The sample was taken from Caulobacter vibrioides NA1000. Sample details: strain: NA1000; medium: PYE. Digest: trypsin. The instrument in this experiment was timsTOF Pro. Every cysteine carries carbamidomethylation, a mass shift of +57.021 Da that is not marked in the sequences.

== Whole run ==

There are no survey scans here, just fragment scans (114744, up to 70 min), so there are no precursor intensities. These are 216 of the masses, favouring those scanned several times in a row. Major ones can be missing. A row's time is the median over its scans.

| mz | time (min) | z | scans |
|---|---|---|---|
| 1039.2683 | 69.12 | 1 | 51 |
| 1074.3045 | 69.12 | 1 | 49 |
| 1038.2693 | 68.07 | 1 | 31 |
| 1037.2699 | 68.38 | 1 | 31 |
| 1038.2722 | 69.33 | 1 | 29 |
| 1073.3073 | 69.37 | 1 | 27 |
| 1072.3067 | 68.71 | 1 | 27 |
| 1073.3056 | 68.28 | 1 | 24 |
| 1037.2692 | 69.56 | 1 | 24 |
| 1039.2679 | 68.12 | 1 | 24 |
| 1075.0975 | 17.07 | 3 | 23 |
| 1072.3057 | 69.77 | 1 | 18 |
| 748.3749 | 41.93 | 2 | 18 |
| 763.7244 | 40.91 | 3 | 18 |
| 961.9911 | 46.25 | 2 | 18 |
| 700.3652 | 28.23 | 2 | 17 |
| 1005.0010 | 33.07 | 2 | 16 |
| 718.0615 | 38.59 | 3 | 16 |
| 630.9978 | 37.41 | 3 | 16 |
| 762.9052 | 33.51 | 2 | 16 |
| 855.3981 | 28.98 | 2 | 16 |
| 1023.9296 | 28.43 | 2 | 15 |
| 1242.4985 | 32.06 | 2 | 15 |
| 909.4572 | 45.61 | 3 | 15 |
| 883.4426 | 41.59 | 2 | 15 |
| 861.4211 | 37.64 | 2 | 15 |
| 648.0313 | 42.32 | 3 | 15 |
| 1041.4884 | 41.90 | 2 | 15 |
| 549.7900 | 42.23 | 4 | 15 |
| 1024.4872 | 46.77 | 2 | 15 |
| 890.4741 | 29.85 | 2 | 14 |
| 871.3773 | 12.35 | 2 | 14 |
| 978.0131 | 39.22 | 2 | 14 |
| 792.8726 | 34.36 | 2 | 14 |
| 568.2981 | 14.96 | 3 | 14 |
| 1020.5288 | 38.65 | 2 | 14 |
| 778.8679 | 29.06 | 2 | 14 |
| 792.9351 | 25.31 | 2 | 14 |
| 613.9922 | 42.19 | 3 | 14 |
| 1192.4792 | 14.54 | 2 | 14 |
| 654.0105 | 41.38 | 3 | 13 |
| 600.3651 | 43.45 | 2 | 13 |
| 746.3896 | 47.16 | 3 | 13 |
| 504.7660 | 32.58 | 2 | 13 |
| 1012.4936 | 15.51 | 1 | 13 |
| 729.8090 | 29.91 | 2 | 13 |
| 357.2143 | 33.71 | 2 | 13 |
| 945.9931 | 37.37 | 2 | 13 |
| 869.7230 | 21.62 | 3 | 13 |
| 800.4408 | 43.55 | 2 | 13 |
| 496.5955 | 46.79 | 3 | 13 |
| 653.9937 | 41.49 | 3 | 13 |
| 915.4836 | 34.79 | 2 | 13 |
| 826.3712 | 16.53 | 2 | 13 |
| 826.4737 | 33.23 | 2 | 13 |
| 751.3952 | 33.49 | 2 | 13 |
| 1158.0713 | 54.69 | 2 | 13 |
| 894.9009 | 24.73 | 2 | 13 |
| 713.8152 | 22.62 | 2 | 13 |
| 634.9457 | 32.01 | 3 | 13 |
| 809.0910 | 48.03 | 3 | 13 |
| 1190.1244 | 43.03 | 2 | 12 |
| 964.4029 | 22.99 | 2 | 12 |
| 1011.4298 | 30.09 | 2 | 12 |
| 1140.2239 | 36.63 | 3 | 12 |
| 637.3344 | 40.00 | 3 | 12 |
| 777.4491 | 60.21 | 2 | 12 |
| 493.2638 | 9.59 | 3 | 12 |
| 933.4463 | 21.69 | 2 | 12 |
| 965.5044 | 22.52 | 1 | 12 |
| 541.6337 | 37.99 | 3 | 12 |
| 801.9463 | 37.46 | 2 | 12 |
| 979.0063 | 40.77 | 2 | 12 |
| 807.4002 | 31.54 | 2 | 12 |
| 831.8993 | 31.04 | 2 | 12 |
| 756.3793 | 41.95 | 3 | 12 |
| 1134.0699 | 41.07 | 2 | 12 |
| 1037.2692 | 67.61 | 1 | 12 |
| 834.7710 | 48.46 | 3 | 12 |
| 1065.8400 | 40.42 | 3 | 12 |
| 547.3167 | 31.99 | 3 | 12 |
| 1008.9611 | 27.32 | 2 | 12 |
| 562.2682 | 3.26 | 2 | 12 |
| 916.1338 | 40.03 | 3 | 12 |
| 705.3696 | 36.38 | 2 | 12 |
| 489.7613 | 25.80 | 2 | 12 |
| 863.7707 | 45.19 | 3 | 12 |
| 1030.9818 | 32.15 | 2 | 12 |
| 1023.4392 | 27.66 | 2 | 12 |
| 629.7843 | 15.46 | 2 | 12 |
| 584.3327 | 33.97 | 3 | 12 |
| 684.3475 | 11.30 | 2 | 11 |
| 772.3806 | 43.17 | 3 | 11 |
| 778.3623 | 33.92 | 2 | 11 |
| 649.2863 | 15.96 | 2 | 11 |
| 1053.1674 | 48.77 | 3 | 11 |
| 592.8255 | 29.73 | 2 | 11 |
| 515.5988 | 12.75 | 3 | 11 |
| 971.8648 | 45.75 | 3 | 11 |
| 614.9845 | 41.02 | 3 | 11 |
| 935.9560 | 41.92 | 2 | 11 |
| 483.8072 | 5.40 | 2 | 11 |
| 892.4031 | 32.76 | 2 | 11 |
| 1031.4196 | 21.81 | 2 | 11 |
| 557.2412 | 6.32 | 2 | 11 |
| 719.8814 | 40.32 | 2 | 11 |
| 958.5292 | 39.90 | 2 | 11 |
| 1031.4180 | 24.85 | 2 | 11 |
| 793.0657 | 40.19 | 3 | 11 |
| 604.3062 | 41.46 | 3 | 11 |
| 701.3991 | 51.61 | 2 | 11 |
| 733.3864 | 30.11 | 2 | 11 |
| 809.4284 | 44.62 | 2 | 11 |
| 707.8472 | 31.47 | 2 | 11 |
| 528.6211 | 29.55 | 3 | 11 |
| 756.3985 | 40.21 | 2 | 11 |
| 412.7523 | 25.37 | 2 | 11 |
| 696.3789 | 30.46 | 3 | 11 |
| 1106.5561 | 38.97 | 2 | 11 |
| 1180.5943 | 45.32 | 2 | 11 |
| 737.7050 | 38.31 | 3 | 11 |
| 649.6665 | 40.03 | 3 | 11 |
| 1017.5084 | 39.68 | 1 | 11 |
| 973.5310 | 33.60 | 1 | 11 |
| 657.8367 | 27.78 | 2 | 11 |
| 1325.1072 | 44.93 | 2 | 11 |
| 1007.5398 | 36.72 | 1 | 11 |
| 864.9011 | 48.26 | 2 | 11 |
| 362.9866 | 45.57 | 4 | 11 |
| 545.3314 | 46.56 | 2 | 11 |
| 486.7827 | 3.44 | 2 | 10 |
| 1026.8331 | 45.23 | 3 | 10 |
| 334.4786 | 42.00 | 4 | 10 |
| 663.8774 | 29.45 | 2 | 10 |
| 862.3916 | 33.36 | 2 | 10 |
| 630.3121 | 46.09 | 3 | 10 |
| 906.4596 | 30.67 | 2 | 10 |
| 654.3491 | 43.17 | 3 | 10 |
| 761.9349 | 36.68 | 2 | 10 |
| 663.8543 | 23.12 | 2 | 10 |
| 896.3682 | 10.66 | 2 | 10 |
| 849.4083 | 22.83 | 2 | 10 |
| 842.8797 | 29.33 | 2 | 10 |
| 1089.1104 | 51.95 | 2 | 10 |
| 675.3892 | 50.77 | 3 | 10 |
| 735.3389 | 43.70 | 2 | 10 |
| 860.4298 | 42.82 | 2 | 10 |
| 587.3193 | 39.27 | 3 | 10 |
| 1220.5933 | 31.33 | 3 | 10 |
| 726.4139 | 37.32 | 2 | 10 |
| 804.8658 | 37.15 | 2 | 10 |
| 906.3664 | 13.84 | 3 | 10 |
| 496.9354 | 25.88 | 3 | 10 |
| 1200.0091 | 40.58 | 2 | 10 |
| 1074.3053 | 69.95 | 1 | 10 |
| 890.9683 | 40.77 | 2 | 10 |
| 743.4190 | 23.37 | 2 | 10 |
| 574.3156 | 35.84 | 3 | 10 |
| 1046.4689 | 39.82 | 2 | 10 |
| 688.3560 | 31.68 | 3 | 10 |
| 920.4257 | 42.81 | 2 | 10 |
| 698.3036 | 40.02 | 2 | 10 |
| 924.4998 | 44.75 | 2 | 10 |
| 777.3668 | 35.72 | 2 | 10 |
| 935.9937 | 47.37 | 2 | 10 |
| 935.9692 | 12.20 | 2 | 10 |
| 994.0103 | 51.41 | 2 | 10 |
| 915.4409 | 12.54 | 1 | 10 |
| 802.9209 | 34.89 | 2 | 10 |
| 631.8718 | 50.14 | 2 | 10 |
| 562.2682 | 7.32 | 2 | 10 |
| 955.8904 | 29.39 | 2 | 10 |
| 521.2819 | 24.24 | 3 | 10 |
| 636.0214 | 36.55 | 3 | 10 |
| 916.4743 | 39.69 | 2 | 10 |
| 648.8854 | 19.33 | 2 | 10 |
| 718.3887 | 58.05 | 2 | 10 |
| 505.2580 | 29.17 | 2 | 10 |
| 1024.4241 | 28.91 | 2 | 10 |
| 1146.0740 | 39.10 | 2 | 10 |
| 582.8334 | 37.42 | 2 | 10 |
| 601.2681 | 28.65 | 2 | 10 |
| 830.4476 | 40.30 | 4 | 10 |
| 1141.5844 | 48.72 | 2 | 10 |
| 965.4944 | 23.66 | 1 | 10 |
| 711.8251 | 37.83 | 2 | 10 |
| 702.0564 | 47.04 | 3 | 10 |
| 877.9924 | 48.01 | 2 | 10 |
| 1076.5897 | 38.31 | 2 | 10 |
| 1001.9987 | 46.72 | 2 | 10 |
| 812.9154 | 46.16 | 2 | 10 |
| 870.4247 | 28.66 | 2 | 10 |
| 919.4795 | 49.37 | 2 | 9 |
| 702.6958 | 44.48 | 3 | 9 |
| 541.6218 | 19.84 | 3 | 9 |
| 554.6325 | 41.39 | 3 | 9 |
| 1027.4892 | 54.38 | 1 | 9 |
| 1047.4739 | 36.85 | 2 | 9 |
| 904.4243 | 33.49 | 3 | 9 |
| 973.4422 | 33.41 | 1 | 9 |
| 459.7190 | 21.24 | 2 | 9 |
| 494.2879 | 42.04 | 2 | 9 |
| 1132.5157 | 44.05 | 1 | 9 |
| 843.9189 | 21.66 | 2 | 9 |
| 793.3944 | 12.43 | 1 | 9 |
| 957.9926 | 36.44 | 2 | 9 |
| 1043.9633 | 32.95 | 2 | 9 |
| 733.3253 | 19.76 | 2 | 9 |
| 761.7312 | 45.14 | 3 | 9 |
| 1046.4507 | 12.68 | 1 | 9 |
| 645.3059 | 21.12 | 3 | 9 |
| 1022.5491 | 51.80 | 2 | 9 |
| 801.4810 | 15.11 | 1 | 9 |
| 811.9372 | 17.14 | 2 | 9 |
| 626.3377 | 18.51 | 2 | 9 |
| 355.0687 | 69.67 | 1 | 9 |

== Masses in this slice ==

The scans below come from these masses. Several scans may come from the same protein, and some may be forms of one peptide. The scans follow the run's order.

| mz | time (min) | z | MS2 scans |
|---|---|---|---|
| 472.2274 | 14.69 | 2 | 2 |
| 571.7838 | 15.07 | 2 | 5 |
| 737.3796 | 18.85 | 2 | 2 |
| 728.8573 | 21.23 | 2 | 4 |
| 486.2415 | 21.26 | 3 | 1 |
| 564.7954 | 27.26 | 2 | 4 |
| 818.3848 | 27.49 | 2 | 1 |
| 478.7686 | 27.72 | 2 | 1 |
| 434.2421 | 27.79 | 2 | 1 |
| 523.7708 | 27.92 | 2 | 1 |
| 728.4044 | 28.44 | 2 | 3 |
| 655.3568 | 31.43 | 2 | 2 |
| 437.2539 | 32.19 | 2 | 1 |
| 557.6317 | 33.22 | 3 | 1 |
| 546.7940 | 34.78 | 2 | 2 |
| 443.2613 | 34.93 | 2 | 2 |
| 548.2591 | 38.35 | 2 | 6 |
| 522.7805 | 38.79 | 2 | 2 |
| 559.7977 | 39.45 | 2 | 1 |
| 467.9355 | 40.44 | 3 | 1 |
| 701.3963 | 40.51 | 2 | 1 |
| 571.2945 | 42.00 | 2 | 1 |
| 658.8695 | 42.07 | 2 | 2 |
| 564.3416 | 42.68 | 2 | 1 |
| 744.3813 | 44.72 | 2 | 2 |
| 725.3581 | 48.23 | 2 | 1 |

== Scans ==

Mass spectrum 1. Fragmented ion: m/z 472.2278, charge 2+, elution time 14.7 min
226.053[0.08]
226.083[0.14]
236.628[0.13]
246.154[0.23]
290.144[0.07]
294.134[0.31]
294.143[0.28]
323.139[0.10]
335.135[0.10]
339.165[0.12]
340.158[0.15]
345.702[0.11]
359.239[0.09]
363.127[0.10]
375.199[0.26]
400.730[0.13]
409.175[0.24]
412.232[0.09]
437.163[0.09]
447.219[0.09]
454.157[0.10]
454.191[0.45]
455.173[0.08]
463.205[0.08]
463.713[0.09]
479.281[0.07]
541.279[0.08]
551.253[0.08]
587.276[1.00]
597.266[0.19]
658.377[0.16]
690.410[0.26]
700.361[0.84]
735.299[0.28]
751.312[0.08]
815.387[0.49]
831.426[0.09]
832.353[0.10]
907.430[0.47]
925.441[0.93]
Matched peaks:
y2 246.154
y3 375.199
y4(2+) 236.628
y5 587.276
y5(2+) 294.143
y6 700.361
y7 815.387
b2-H2O 226.083
b3-H2O 339.165
b4-H2O 454.191
b4-NH3 455.173
b5-H2O 551.253
b7-H2O 751.312
prec-NH3(2+) 463.713
Peptide: QDLDPEAR, 99%
Protein: FAD-linked oxidoreductase (CCNA_01277, A0A0H3C651)

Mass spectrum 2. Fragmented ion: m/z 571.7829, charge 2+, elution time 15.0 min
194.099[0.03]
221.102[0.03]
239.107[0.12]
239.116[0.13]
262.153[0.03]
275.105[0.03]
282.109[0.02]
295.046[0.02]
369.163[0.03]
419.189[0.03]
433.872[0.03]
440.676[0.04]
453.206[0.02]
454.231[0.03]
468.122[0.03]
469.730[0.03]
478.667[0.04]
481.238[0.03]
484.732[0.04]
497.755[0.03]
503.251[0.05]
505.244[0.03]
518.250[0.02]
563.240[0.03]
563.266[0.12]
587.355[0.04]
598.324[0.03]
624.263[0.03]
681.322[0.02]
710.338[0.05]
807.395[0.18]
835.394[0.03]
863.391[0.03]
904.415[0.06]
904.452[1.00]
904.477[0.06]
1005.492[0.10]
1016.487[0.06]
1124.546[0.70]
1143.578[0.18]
Matched peaks:
y2 262.153
y6 710.338
y7 807.395
y8 904.452
y9 1005.492
y9(2+) 503.251
b2 239.116
b6 681.322
b9(2+) 484.732
b2-H2O 221.102
b8-H2O 863.391
prec-NH3(2+) 563.266
Peptide: HTPPFTAESR, 99%
Protein: DUF1353 domain-containing protein (CCNA_00582, A0A0H3C5T5)

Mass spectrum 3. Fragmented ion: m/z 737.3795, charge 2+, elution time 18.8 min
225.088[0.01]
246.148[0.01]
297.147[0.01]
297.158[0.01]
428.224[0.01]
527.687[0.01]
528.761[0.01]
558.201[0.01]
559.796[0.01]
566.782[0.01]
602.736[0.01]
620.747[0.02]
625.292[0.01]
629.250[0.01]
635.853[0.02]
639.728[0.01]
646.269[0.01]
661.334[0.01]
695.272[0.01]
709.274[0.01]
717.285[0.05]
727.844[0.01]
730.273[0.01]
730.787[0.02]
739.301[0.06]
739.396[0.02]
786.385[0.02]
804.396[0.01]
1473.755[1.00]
Matched peaks:
b4 428.224
b7 804.396
b7-H2O 786.385
prec 1473.755
Peptide: GRVDFQTPAQQAR, 60%
Protein: Uncharacterized protein (CCNA_03966, A0A0H3IZJ1), if the peptide is right

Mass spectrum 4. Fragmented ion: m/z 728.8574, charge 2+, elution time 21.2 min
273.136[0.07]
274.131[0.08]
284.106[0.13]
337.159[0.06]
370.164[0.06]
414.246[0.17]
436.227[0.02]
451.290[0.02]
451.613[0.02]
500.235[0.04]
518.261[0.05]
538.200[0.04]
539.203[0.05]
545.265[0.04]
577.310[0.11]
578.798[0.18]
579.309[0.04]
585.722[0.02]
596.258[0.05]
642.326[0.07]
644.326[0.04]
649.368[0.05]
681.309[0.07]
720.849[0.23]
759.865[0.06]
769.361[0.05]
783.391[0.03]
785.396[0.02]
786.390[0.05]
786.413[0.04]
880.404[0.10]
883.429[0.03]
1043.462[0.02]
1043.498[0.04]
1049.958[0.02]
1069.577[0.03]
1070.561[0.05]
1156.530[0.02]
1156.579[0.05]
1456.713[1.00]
Matched peaks:
y4 414.246
y5 577.310
y7 785.396
y11 1156.579
y11(2+) 578.798
b8 880.404
b9 1043.462
b2-NH3 284.106
a2 273.136
prec 1456.713
internal-QHA 337.159
internal-VQHA 436.227
Peptide: NWSGVQHAYPAAR, 90%
Protein: FAD-linked oxidoreductase (CCNA_01277, A0A0H3C651)

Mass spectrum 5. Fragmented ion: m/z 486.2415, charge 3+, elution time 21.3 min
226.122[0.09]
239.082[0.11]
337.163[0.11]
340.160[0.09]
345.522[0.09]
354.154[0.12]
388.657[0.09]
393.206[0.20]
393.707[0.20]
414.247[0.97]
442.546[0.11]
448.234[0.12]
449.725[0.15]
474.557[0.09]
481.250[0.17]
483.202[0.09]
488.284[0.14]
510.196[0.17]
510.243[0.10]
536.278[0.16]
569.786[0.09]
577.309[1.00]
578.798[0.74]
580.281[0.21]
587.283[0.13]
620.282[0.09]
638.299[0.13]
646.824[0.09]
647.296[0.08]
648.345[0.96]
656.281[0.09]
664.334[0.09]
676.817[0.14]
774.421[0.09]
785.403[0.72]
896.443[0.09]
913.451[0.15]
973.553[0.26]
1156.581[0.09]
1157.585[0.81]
The same neutral mass as scan 4, at another charge and at about the same time. Recurring here: scan 4's y4, y5, y7, y11 and y11(2+).
Matched peaks:
y4 414.247
y5 577.309
y6 648.345
y7 785.403
y7(2+) 393.206
y8 913.451
y11 1156.581
y11(2+) 578.798
y8-NH3 896.443
y11-H2O(2+) 569.786
internal-QHA 337.163
y7(2+) iso1 393.707
Peptide: NWSGVQHAYPAAR, 99%
Protein: FAD-linked oxidoreductase (CCNA_01277, A0A0H3C651)

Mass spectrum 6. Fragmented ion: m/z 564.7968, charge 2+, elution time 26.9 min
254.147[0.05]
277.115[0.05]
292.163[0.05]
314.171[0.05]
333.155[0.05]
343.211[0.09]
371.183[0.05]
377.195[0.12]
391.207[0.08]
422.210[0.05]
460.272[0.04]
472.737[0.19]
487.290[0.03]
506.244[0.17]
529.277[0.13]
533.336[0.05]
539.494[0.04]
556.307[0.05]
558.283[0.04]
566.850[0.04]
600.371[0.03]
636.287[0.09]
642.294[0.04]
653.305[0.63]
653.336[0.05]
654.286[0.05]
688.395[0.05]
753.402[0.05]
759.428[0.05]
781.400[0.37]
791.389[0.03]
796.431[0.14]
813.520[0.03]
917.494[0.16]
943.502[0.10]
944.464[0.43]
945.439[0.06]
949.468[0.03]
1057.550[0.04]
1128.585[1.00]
Matched peaks:
y3 377.195
y4 506.244
y5 653.305
y6 781.400
y6(2+) 391.207
y7 944.464
y7(2+) 472.737
y8 1057.550
y8(2+) 529.277
y5-NH3 636.287
prec 1128.585
internal-YK 292.163
Peptide: AIYKFEMAR, 98%
Protein: Transport permease protein (CCNA_03482, A0A0H3CBP8)
Another precursor seems to contribute: NAFLQPDPAR (2+, m/z 564.79): b3 333.155, y3 343.211, y7 796.431, y8 943.502

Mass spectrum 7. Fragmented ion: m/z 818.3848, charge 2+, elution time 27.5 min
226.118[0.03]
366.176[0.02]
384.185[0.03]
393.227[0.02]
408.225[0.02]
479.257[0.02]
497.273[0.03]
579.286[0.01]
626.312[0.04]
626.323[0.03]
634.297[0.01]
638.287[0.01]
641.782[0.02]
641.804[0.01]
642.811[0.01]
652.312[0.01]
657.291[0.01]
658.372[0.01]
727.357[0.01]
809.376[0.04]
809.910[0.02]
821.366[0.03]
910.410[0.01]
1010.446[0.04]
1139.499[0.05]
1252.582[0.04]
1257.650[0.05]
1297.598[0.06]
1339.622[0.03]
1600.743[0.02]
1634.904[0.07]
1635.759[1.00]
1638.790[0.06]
Matched peaks:
y3 393.227
y5 579.286
y9 1010.446
y10 1139.499
y11 1252.582
y12 1339.622
b3 226.118
b5 384.185
b6 497.273
b7 626.312
b8 727.357
b5-H2O 366.176
b6-H2O 479.257
prec-H2O(2+) 809.376
prec 1635.759
Peptide: PGAASLETSENADAFR, 99%
Protein: Uncharacterized protein (CCNA_03966, A0A0H3IZJ1)

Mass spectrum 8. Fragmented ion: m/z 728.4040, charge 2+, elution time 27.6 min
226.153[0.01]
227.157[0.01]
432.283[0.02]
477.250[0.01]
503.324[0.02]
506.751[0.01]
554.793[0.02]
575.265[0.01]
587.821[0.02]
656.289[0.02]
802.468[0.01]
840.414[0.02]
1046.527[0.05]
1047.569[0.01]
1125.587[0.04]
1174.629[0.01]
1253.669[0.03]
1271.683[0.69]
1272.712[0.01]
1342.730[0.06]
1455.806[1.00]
Matched peaks:
y4 432.283
y5 503.324
y8 802.468
y10 1046.527
y11 1174.629
y11(2+) 587.821
y12 1271.683
y13 1342.730
b8 840.414
b9(2+) 477.250
b11 1125.587
y12-H2O 1253.669
prec 1455.806
internal-PKDEGE 656.289
Peptide: LAPKDEGELATALK, 99%
Protein: FAD-linked oxidoreductase (CCNA_01277, A0A0H3C651)

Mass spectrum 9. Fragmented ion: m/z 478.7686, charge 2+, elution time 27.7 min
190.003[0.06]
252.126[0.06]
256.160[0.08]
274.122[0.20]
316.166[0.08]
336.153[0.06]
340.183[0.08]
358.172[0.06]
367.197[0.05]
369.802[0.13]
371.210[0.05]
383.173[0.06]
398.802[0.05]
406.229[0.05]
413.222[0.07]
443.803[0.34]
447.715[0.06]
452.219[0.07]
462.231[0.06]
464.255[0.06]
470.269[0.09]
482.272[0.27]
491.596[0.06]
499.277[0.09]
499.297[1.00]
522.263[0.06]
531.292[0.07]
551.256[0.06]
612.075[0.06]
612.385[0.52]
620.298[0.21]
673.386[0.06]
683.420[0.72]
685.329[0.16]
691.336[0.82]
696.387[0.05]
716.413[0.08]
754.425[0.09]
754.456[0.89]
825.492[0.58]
Matched peaks:
y4 499.297
y5 612.385
y6 683.420
y7 754.456
y8 825.492
b3 274.122
y4-NH3 482.272
Peptide: MAAALPQVR, 99%
Protein: Acetyltransferase, GNAT family (CCNA_00859, A0A0H3C7Z7)

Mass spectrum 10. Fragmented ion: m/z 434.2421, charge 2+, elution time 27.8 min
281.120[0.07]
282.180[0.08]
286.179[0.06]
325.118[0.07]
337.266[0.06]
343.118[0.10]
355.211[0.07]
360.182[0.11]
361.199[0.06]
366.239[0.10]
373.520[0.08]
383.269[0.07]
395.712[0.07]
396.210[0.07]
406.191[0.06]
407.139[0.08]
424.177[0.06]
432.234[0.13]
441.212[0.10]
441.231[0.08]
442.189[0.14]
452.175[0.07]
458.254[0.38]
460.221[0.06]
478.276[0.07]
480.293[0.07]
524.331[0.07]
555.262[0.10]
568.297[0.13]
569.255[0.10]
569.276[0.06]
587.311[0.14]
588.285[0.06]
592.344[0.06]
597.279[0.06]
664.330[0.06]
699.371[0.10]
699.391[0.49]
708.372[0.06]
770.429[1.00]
Matched peaks:
y2 361.199
y3 458.254
y5 699.391
y6 770.429
b3 282.180
y4-H2O 568.297
y4-NH3 569.276
Peptide: PALQPWR, 98%
Protein: Acetyltransferase, GNAT family (CCNA_00859, A0A0H3C7Z7)

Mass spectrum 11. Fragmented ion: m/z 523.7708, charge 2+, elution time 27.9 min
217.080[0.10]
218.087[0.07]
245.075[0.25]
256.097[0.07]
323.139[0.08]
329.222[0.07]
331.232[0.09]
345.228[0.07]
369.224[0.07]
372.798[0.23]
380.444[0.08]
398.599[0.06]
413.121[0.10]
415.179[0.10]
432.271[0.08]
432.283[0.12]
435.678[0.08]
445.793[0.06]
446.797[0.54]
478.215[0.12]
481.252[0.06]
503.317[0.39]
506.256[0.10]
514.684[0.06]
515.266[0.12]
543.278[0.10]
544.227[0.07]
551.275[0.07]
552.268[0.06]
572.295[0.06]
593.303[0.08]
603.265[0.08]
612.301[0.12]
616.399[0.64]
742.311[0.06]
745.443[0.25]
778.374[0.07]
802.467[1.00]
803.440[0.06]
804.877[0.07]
Relative to scan 8, this peptide measures about 409.27 Da lighter. Shared peaks include that scan's y4, y5 and y8.
Matched peaks:
y3 331.232
y4 432.283
y5 503.317
y6 616.399
y7 745.443
y8 802.467
b2 245.075
b5 544.227
a2 217.080
prec-NH3(2+) 515.266
Peptide: DEGELATALK, 99%
Protein: FAD-linked oxidoreductase (CCNA_01277, A0A0H3C651)

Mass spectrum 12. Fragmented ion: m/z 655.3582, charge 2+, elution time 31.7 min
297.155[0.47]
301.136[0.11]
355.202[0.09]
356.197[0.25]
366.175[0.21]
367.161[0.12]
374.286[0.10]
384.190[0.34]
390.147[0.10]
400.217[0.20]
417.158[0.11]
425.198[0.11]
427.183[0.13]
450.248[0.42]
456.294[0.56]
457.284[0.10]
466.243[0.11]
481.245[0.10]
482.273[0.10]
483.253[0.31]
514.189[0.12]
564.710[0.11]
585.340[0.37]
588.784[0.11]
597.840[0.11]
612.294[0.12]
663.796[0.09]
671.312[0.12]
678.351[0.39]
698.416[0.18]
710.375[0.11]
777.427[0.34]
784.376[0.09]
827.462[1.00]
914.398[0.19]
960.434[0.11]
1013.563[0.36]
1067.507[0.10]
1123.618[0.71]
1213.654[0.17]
Matched peaks:
y4 456.294
y5 585.340
y6 698.416
y7 827.462
y9 1013.563
b3 297.155
b4 384.190
b5 483.253
b6 612.294
y10-H2O 1123.618
b4-H2O 366.175
b4-NH3 367.161
Peptide: PAQSVELEPLAR, 99%
Protein: Acetyltransferase, GNAT family (CCNA_00859, A0A0H3C7Z7)

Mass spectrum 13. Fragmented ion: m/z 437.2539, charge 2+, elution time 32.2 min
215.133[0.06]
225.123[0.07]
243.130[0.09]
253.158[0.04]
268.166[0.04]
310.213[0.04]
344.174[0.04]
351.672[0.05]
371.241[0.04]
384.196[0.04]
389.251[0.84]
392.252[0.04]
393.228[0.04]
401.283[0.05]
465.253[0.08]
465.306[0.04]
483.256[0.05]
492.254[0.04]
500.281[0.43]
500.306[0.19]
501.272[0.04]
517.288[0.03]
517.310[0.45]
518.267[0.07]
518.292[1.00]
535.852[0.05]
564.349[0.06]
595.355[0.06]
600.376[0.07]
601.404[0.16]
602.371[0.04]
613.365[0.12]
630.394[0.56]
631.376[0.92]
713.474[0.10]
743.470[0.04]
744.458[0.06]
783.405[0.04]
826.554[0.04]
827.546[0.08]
Matched peaks:
y3 389.251
y4 518.292
y5 631.376
y6 744.458
b2 243.130
y3-H2O 371.241
y4-H2O 500.281
y5-H2O 613.365
b2-H2O 225.123
Peptide: EILETLR, 95%
Protein: Signal peptidase I (B7Z12_07145, A0A258D8Y7)

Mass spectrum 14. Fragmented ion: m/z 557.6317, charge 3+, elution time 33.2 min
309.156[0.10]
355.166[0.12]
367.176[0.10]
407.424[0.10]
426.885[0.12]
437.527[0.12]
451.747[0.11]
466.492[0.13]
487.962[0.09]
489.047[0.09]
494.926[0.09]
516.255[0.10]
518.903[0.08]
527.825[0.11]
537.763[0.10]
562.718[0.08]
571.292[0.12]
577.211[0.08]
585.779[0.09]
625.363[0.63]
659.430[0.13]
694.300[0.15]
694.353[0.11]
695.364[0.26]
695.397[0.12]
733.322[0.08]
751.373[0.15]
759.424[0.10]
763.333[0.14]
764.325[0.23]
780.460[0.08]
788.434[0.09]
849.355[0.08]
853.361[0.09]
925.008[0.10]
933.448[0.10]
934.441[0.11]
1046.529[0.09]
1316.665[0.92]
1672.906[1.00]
Matched peaks:
y6 625.363
y12 1316.665
y13(2+) 694.353
b10 1046.529
internal-PPN 309.156
Peptide: LGLASDFRADPPNVAK, 60%
Protein: Uncharacterized protein (CCNA_03604, A0A0H3CDT3), if the peptide is right

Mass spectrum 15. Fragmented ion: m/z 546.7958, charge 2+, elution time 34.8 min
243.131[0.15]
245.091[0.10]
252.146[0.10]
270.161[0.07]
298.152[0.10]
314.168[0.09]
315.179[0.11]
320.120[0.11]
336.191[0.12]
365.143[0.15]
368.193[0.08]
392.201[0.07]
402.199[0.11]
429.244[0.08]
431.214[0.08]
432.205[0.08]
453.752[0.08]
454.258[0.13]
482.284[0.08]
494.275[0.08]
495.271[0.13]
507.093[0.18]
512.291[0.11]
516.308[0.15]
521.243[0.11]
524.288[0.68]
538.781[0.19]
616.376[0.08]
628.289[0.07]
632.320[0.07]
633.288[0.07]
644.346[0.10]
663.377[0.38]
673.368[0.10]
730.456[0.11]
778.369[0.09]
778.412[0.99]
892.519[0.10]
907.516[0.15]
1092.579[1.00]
Matched peaks:
y4 516.308
y5 663.377
y7(2+) 453.752
b2 315.179
b2-NH3 298.152
prec 1092.579
Peptide: WKDFLEVR, 99%
Protein: FAD-linked oxidoreductase (CCNA_01277, A0A0H3C651)

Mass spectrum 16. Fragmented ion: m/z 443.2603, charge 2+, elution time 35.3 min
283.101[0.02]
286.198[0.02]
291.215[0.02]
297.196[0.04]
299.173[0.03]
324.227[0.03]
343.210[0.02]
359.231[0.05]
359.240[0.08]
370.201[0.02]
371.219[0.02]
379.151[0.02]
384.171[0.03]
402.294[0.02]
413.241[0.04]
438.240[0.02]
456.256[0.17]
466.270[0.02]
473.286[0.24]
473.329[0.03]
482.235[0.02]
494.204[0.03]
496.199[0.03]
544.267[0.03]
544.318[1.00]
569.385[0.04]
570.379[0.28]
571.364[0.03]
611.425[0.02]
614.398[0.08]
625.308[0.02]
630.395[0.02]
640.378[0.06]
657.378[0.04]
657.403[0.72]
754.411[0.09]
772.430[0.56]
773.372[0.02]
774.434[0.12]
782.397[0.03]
Matched peaks:
y3 359.240
y4 473.286
y5 544.318
y6 657.403
y7 772.430
b4 413.241
y4-NH3 456.256
y6-NH3 640.378
y7-H2O 754.411
internal-LAN 299.173
Peptide: LDLANALR, 99%
Protein: Acetyltransferase, GNAT family (CCNA_00859, A0A0H3C7Z7)

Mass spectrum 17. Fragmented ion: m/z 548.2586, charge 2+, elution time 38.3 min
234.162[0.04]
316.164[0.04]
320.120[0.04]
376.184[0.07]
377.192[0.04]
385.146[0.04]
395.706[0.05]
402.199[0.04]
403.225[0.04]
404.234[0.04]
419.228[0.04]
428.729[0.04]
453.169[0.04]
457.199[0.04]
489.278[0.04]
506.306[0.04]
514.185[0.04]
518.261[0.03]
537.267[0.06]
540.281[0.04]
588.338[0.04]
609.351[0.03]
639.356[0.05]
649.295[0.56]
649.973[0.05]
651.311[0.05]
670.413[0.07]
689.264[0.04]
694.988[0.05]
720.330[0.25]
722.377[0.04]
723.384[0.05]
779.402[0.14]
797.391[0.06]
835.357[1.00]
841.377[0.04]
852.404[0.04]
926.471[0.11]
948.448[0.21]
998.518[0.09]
Matched peaks:
y3 403.225
y5 649.295
y6 720.330
y7 835.357
y8 948.448
b3 376.184
Peptide: FLDAMDDLR, 99%
Protein: DUF1353 domain-containing protein (CCNA_00582, A0A0H3C5T5)

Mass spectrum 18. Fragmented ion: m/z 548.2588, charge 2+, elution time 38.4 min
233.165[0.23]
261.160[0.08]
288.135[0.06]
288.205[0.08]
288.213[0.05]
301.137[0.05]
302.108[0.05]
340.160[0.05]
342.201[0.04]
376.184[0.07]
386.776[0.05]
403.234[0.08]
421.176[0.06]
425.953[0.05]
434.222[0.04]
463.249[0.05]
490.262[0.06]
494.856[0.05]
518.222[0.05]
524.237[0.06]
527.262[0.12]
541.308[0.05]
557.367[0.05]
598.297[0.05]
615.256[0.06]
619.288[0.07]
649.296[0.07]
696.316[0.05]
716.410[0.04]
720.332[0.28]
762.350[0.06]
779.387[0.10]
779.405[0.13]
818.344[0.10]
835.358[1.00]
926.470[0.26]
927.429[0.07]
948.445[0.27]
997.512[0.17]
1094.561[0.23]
Same precursor as scan 17 and at about the same time. The peaks in common include that scan's b3, y3, y5, y6, y7 and y8.
Matched peaks:
y2 288.205
y3 403.234
y5 649.296
y6 720.332
y7 835.358
y8 948.445
b2 261.160
b3 376.184
y7-NH3 818.344
a2 233.165
Peptide: FLDAMDDLR, 99%
Protein: DUF1353 domain-containing protein (CCNA_00582, A0A0H3C5T5)

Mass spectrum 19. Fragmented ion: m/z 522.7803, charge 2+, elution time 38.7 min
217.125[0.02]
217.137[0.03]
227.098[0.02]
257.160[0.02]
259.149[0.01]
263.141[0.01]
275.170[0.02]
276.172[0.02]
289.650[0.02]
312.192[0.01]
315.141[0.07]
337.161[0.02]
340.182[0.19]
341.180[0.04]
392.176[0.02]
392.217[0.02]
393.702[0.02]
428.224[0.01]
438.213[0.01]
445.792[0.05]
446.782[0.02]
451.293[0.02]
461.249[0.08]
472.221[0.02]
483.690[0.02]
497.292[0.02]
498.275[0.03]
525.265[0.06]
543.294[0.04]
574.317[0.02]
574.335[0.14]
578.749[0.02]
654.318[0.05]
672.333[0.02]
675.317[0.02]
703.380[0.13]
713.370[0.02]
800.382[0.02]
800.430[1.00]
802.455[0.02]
Matched peaks:
y2 275.170
y3 461.249
y4 574.335
y5 703.380
y6 800.430
y2-H2O 257.160
a2 217.137
Peptide: MLPELWQK, 50%; or MLPEIWQK, 50%
I/L variants: identical fragment masses.
Protein: Transport permease protein (CCNA_03482, A0A0H3CBP8)

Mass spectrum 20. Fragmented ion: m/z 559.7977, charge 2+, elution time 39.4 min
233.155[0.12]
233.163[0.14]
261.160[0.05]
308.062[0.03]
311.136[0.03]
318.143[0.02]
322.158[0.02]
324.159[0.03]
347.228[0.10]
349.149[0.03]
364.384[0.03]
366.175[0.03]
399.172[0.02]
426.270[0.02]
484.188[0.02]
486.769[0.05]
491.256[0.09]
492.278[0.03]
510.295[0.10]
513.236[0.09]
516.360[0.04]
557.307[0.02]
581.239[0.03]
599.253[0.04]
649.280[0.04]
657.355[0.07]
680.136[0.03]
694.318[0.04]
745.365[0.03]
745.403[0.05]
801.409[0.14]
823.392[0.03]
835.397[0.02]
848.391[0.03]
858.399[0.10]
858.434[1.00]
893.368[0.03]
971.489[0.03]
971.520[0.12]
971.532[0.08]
Matched peaks:
y3 347.228
y4 510.295
y5 657.355
y7 801.409
y8 858.434
y9 971.520
b2 261.160
y4-H2O 492.278
a2 233.163
internal-GGSF 349.149
Peptide: FLGGSFYSIK, 99%
Protein: Transport permease protein (CCNA_03482, A0A0H3CBP8)

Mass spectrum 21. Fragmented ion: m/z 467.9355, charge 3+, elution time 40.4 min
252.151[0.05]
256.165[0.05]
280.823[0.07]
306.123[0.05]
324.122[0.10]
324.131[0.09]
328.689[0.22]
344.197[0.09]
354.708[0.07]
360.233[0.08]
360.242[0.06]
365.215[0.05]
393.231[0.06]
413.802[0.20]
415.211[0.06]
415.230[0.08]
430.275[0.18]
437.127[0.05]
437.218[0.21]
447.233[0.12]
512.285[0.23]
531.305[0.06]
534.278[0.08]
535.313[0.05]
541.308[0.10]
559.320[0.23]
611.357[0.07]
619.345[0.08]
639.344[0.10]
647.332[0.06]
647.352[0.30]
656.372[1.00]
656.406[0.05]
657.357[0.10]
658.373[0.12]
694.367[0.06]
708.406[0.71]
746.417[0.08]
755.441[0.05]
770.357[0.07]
Matched peaks:
y4 430.275
y5 559.320
y6 656.372
y6(2+) 328.689
y7 755.441
b3 324.131
b4 437.218
b6 647.352
b7 746.417
y5-H2O 541.308
y6-NH3 639.344
b3-H2O 306.123
internal-ALA 256.165
Peptide: DAHLPIVPEALAR, 99%
Protein: Acetyltransferase, GNAT family (CCNA_00859, A0A0H3C7Z7)

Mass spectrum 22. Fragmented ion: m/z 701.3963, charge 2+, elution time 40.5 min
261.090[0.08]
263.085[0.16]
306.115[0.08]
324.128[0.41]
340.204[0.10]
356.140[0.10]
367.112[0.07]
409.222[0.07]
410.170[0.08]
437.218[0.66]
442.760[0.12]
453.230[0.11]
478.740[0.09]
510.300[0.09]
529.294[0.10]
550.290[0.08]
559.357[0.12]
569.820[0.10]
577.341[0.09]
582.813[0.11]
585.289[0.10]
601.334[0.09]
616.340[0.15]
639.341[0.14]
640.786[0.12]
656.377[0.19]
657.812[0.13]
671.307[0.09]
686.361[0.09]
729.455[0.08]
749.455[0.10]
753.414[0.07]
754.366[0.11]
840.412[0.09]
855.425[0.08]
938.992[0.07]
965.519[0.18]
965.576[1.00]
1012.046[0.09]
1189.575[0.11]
The same neutral mass as scan 21, at another charge and at about the same time. The peaks in common include that scan's b3, b4 and y6.
Matched peaks:
y6 656.377
y9 965.576
b3 324.128
b4 437.218
y6-NH3 639.341
b3-H2O 306.115
b11-H2O(2+) 569.820
a4 409.222
Peptide: DAHLPIVPEALAR, 90%
Protein: Acetyltransferase, GNAT family (CCNA_00859, A0A0H3C7Z7)

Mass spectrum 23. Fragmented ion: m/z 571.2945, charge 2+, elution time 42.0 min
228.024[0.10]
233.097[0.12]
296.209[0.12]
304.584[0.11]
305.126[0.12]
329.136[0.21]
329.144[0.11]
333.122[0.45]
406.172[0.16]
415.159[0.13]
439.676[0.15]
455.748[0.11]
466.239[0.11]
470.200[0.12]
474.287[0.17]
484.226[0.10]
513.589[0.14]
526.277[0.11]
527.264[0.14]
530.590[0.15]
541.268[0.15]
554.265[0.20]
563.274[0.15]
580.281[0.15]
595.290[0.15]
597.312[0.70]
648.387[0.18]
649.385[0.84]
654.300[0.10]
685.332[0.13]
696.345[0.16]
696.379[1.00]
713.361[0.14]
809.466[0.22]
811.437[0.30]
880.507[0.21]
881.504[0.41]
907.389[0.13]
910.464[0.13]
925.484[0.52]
Matched peaks:
y4 526.277
y5 597.312
y6 696.379
y7 809.466
y8 880.507
b3 333.122
y5-NH3 580.281
b5-H2O 527.264
a3 305.126
Peptide: TCAIVAFGFR, 99%
Protein: DUF1353 domain-containing protein (CCNA_00582, A0A0H3C5T5)

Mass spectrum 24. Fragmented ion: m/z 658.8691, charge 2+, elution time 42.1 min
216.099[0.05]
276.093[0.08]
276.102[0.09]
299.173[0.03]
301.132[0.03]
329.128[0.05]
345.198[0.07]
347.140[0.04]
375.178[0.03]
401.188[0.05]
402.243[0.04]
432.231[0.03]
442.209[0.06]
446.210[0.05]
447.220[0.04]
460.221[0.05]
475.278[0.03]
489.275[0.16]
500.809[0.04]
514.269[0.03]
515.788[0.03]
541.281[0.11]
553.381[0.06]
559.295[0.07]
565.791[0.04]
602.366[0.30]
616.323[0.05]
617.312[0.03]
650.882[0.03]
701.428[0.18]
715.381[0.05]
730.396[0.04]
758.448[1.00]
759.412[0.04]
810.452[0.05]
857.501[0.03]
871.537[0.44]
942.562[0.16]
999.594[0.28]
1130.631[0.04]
Matched peaks:
y3 402.243
y4 489.275
y5 602.366
y6 701.428
y7 758.448
y8 871.537
y9 942.562
y10 999.594
y11 1130.631
b5 446.210
b6 559.295
b7 616.323
b8 715.381
b6-H2O 541.281
b9-H2O 810.452
internal-SQ 216.099
internal-SMG 276.102
internal-GALG 299.173
internal-SMGA 347.140
Peptide: VSMGALGVISQVR, 99%
Protein: FAD-linked oxidoreductase (CCNA_01277, A0A0H3C651)

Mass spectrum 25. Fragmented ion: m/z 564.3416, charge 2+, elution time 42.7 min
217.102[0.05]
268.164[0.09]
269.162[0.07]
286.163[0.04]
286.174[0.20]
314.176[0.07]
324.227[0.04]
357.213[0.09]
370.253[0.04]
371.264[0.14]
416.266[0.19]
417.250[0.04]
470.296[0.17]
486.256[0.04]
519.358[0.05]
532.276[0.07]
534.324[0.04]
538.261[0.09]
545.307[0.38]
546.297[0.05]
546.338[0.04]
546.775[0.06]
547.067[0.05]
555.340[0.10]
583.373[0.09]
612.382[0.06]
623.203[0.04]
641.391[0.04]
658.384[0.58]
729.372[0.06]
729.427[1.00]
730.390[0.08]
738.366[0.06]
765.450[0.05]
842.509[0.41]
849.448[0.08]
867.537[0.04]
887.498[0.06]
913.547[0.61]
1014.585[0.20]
Matched peaks:
y4 416.266
y5 545.307
y6 658.384
y7 729.427
y8 842.509
y9 913.547
y10 1014.585
b3 286.174
b5 470.296
b6 583.373
b3-H2O 268.164
b8-H2O 765.450
prec-H2O(2+) 555.340
internal-TALA 357.213
Peptide: LTALALEALGR, 99%
Protein: Acetyltransferase, GNAT family (CCNA_00859, A0A0H3C7Z7)

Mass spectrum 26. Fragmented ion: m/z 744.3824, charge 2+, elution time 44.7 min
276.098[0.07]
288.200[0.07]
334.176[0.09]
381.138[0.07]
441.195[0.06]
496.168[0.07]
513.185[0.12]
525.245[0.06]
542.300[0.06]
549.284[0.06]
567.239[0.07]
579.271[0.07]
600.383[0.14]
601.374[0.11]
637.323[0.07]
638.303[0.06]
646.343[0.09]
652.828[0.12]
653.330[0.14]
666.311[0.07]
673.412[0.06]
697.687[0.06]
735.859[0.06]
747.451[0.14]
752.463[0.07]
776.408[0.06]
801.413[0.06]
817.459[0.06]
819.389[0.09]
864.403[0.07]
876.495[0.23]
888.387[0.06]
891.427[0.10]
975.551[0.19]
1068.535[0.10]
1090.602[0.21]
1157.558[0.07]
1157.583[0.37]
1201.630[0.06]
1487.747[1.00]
Matched peaks:
y2 288.200
y5 600.383
y6 747.451
y7 876.495
y8 975.551
y9 1090.602
b5 513.185
b8 888.387
y10-NH3 1201.630
b4-NH3 381.138
b5-NH3 496.168
prec-NH3(2+) 735.859
prec 1487.747
Peptide: GPDQDVEFLQALR, 90%
Protein: FAD-linked oxidoreductase (CCNA_01277, A0A0H3C651)

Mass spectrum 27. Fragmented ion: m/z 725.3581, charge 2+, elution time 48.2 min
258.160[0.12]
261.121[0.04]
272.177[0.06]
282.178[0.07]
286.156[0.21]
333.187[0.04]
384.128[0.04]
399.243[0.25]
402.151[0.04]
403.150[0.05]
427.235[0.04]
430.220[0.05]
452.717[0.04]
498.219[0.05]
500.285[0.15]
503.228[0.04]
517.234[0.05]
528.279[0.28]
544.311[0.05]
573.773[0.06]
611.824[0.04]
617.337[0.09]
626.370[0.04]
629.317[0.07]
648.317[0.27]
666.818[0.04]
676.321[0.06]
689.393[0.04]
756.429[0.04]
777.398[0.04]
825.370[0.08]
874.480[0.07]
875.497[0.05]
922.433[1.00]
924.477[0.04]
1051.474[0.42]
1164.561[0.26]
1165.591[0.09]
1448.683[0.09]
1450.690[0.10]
Matched peaks:
y7 825.370
y8 922.433
y9 1051.474
y10 1164.561
b2 286.156
b3 399.243
b4 528.279
y8-H2O(2+) 452.717
y9-H2O(2+) 517.234
y10-H2O(2+) 573.773
y11-H2O(2+) 666.818
a2 258.160
a4 500.285
Peptide: VWLEPFEEAMAK, 90%
Protein: FAD-linked oxidoreductase (CCNA_01277, A0A0H3C651)

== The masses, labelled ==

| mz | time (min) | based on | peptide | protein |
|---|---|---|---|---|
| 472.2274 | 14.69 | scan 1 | QDLDPEAR | FAD-linked oxidoreductase (A0A0H3C651) |
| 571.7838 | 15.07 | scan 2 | HTPPFTAESR | DUF1353 domain-containing protein (A0A0H3C5T5) |
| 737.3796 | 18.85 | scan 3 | GRVDFQTPAQQAR (uncertain) | Uncharacterized protein (A0A0H3IZJ1), if the peptide is right |
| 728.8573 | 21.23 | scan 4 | NWSGVQHAYPAAR | FAD-linked oxidoreductase (A0A0H3C651) |
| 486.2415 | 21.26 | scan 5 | NWSGVQHAYPAAR | FAD-linked oxidoreductase (A0A0H3C651) |
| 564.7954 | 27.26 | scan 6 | AIYKFEMAR | Transport permease protein (A0A0H3CBP8) |
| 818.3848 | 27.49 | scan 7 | PGAASLETSENADAFR | Uncharacterized protein (A0A0H3IZJ1) |
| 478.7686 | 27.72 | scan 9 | MAAALPQVR | Acetyltransferase, GNAT family (A0A0H3C7Z7) |
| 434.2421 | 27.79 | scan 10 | PALQPWR | Acetyltransferase, GNAT family (A0A0H3C7Z7) |
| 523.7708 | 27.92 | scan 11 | DEGELATALK | FAD-linked oxidoreductase (A0A0H3C651) |
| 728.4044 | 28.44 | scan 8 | LAPKDEGELATALK | FAD-linked oxidoreductase (A0A0H3C651) |
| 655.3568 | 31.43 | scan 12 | PAQSVELEPLAR | Acetyltransferase, GNAT family (A0A0H3C7Z7) |
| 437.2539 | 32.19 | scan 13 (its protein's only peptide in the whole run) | EILETLR | Signal peptidase I (A0A258D8Y7) (rests on one peptide) |
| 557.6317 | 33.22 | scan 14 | LGLASDFRADPPNVAK (uncertain) | Uncharacterized protein (A0A0H3CDT3), if the peptide is right |
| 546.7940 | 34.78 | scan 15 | WKDFLEVR | FAD-linked oxidoreductase (A0A0H3C651) |
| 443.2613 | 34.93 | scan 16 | LDLANALR | Acetyltransferase, GNAT family (A0A0H3C7Z7) |
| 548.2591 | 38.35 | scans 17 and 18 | FLDAMDDLR | DUF1353 domain-containing protein (A0A0H3C5T5) |
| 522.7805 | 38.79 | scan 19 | MLPELWQK (I or L uncertain) | Transport permease protein (A0A0H3CBP8) |
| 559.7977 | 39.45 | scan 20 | FLGGSFYSIK | Transport permease protein (A0A0H3CBP8) |
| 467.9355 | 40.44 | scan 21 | DAHLPIVPEALAR | Acetyltransferase, GNAT family (A0A0H3C7Z7) |
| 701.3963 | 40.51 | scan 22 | DAHLPIVPEALAR | Acetyltransferase, GNAT family (A0A0H3C7Z7) |
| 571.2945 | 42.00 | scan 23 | TCAIVAFGFR | DUF1353 domain-containing protein (A0A0H3C5T5) |
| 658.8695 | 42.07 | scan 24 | VSMGALGVISQVR | FAD-linked oxidoreductase (A0A0H3C651) |
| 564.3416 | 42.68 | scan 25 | LTALALEALGR | Acetyltransferase, GNAT family (A0A0H3C7Z7) |
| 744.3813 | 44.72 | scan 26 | GPDQDVEFLQALR | FAD-linked oxidoreductase (A0A0H3C651) |
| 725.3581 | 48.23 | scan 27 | VWLEPFEEAMAK | FAD-linked oxidoreductase (A0A0H3C651) |

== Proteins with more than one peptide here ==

- Scans 1, 4, 5, 8, 11, 15, 24, 26 and 27: 8 peptides of FAD-linked oxidoreductase (CCNA_01277, A0A0H3C651). These scans cover residues 52-78, 204-216, 229-240, 278-290 and 440-455 of its 468 residues.
- Scans 2, 17, 18 and 23: 3 peptides of DUF1353 domain-containing protein (CCNA_00582, A0A0H3C5T5). These scans cover residues 40-49, 112-120 and 161-170 of its 185 residues.
- Scans 6, 19 and 20: 3 peptides of Transport permease protein (CCNA_03482, A0A0H3CBP8). These scans cover residues 8-16 and 180-197 of its 253 residues.
- Scans 9, 10, 12, 16, 21, 22 and 25: 6 peptides of Acetyltransferase, GNAT family (CCNA_00859, A0A0H3C7Z7). These scans cover residues 83-108, 136-147, 155-167 and 178-186 of its 295 residues.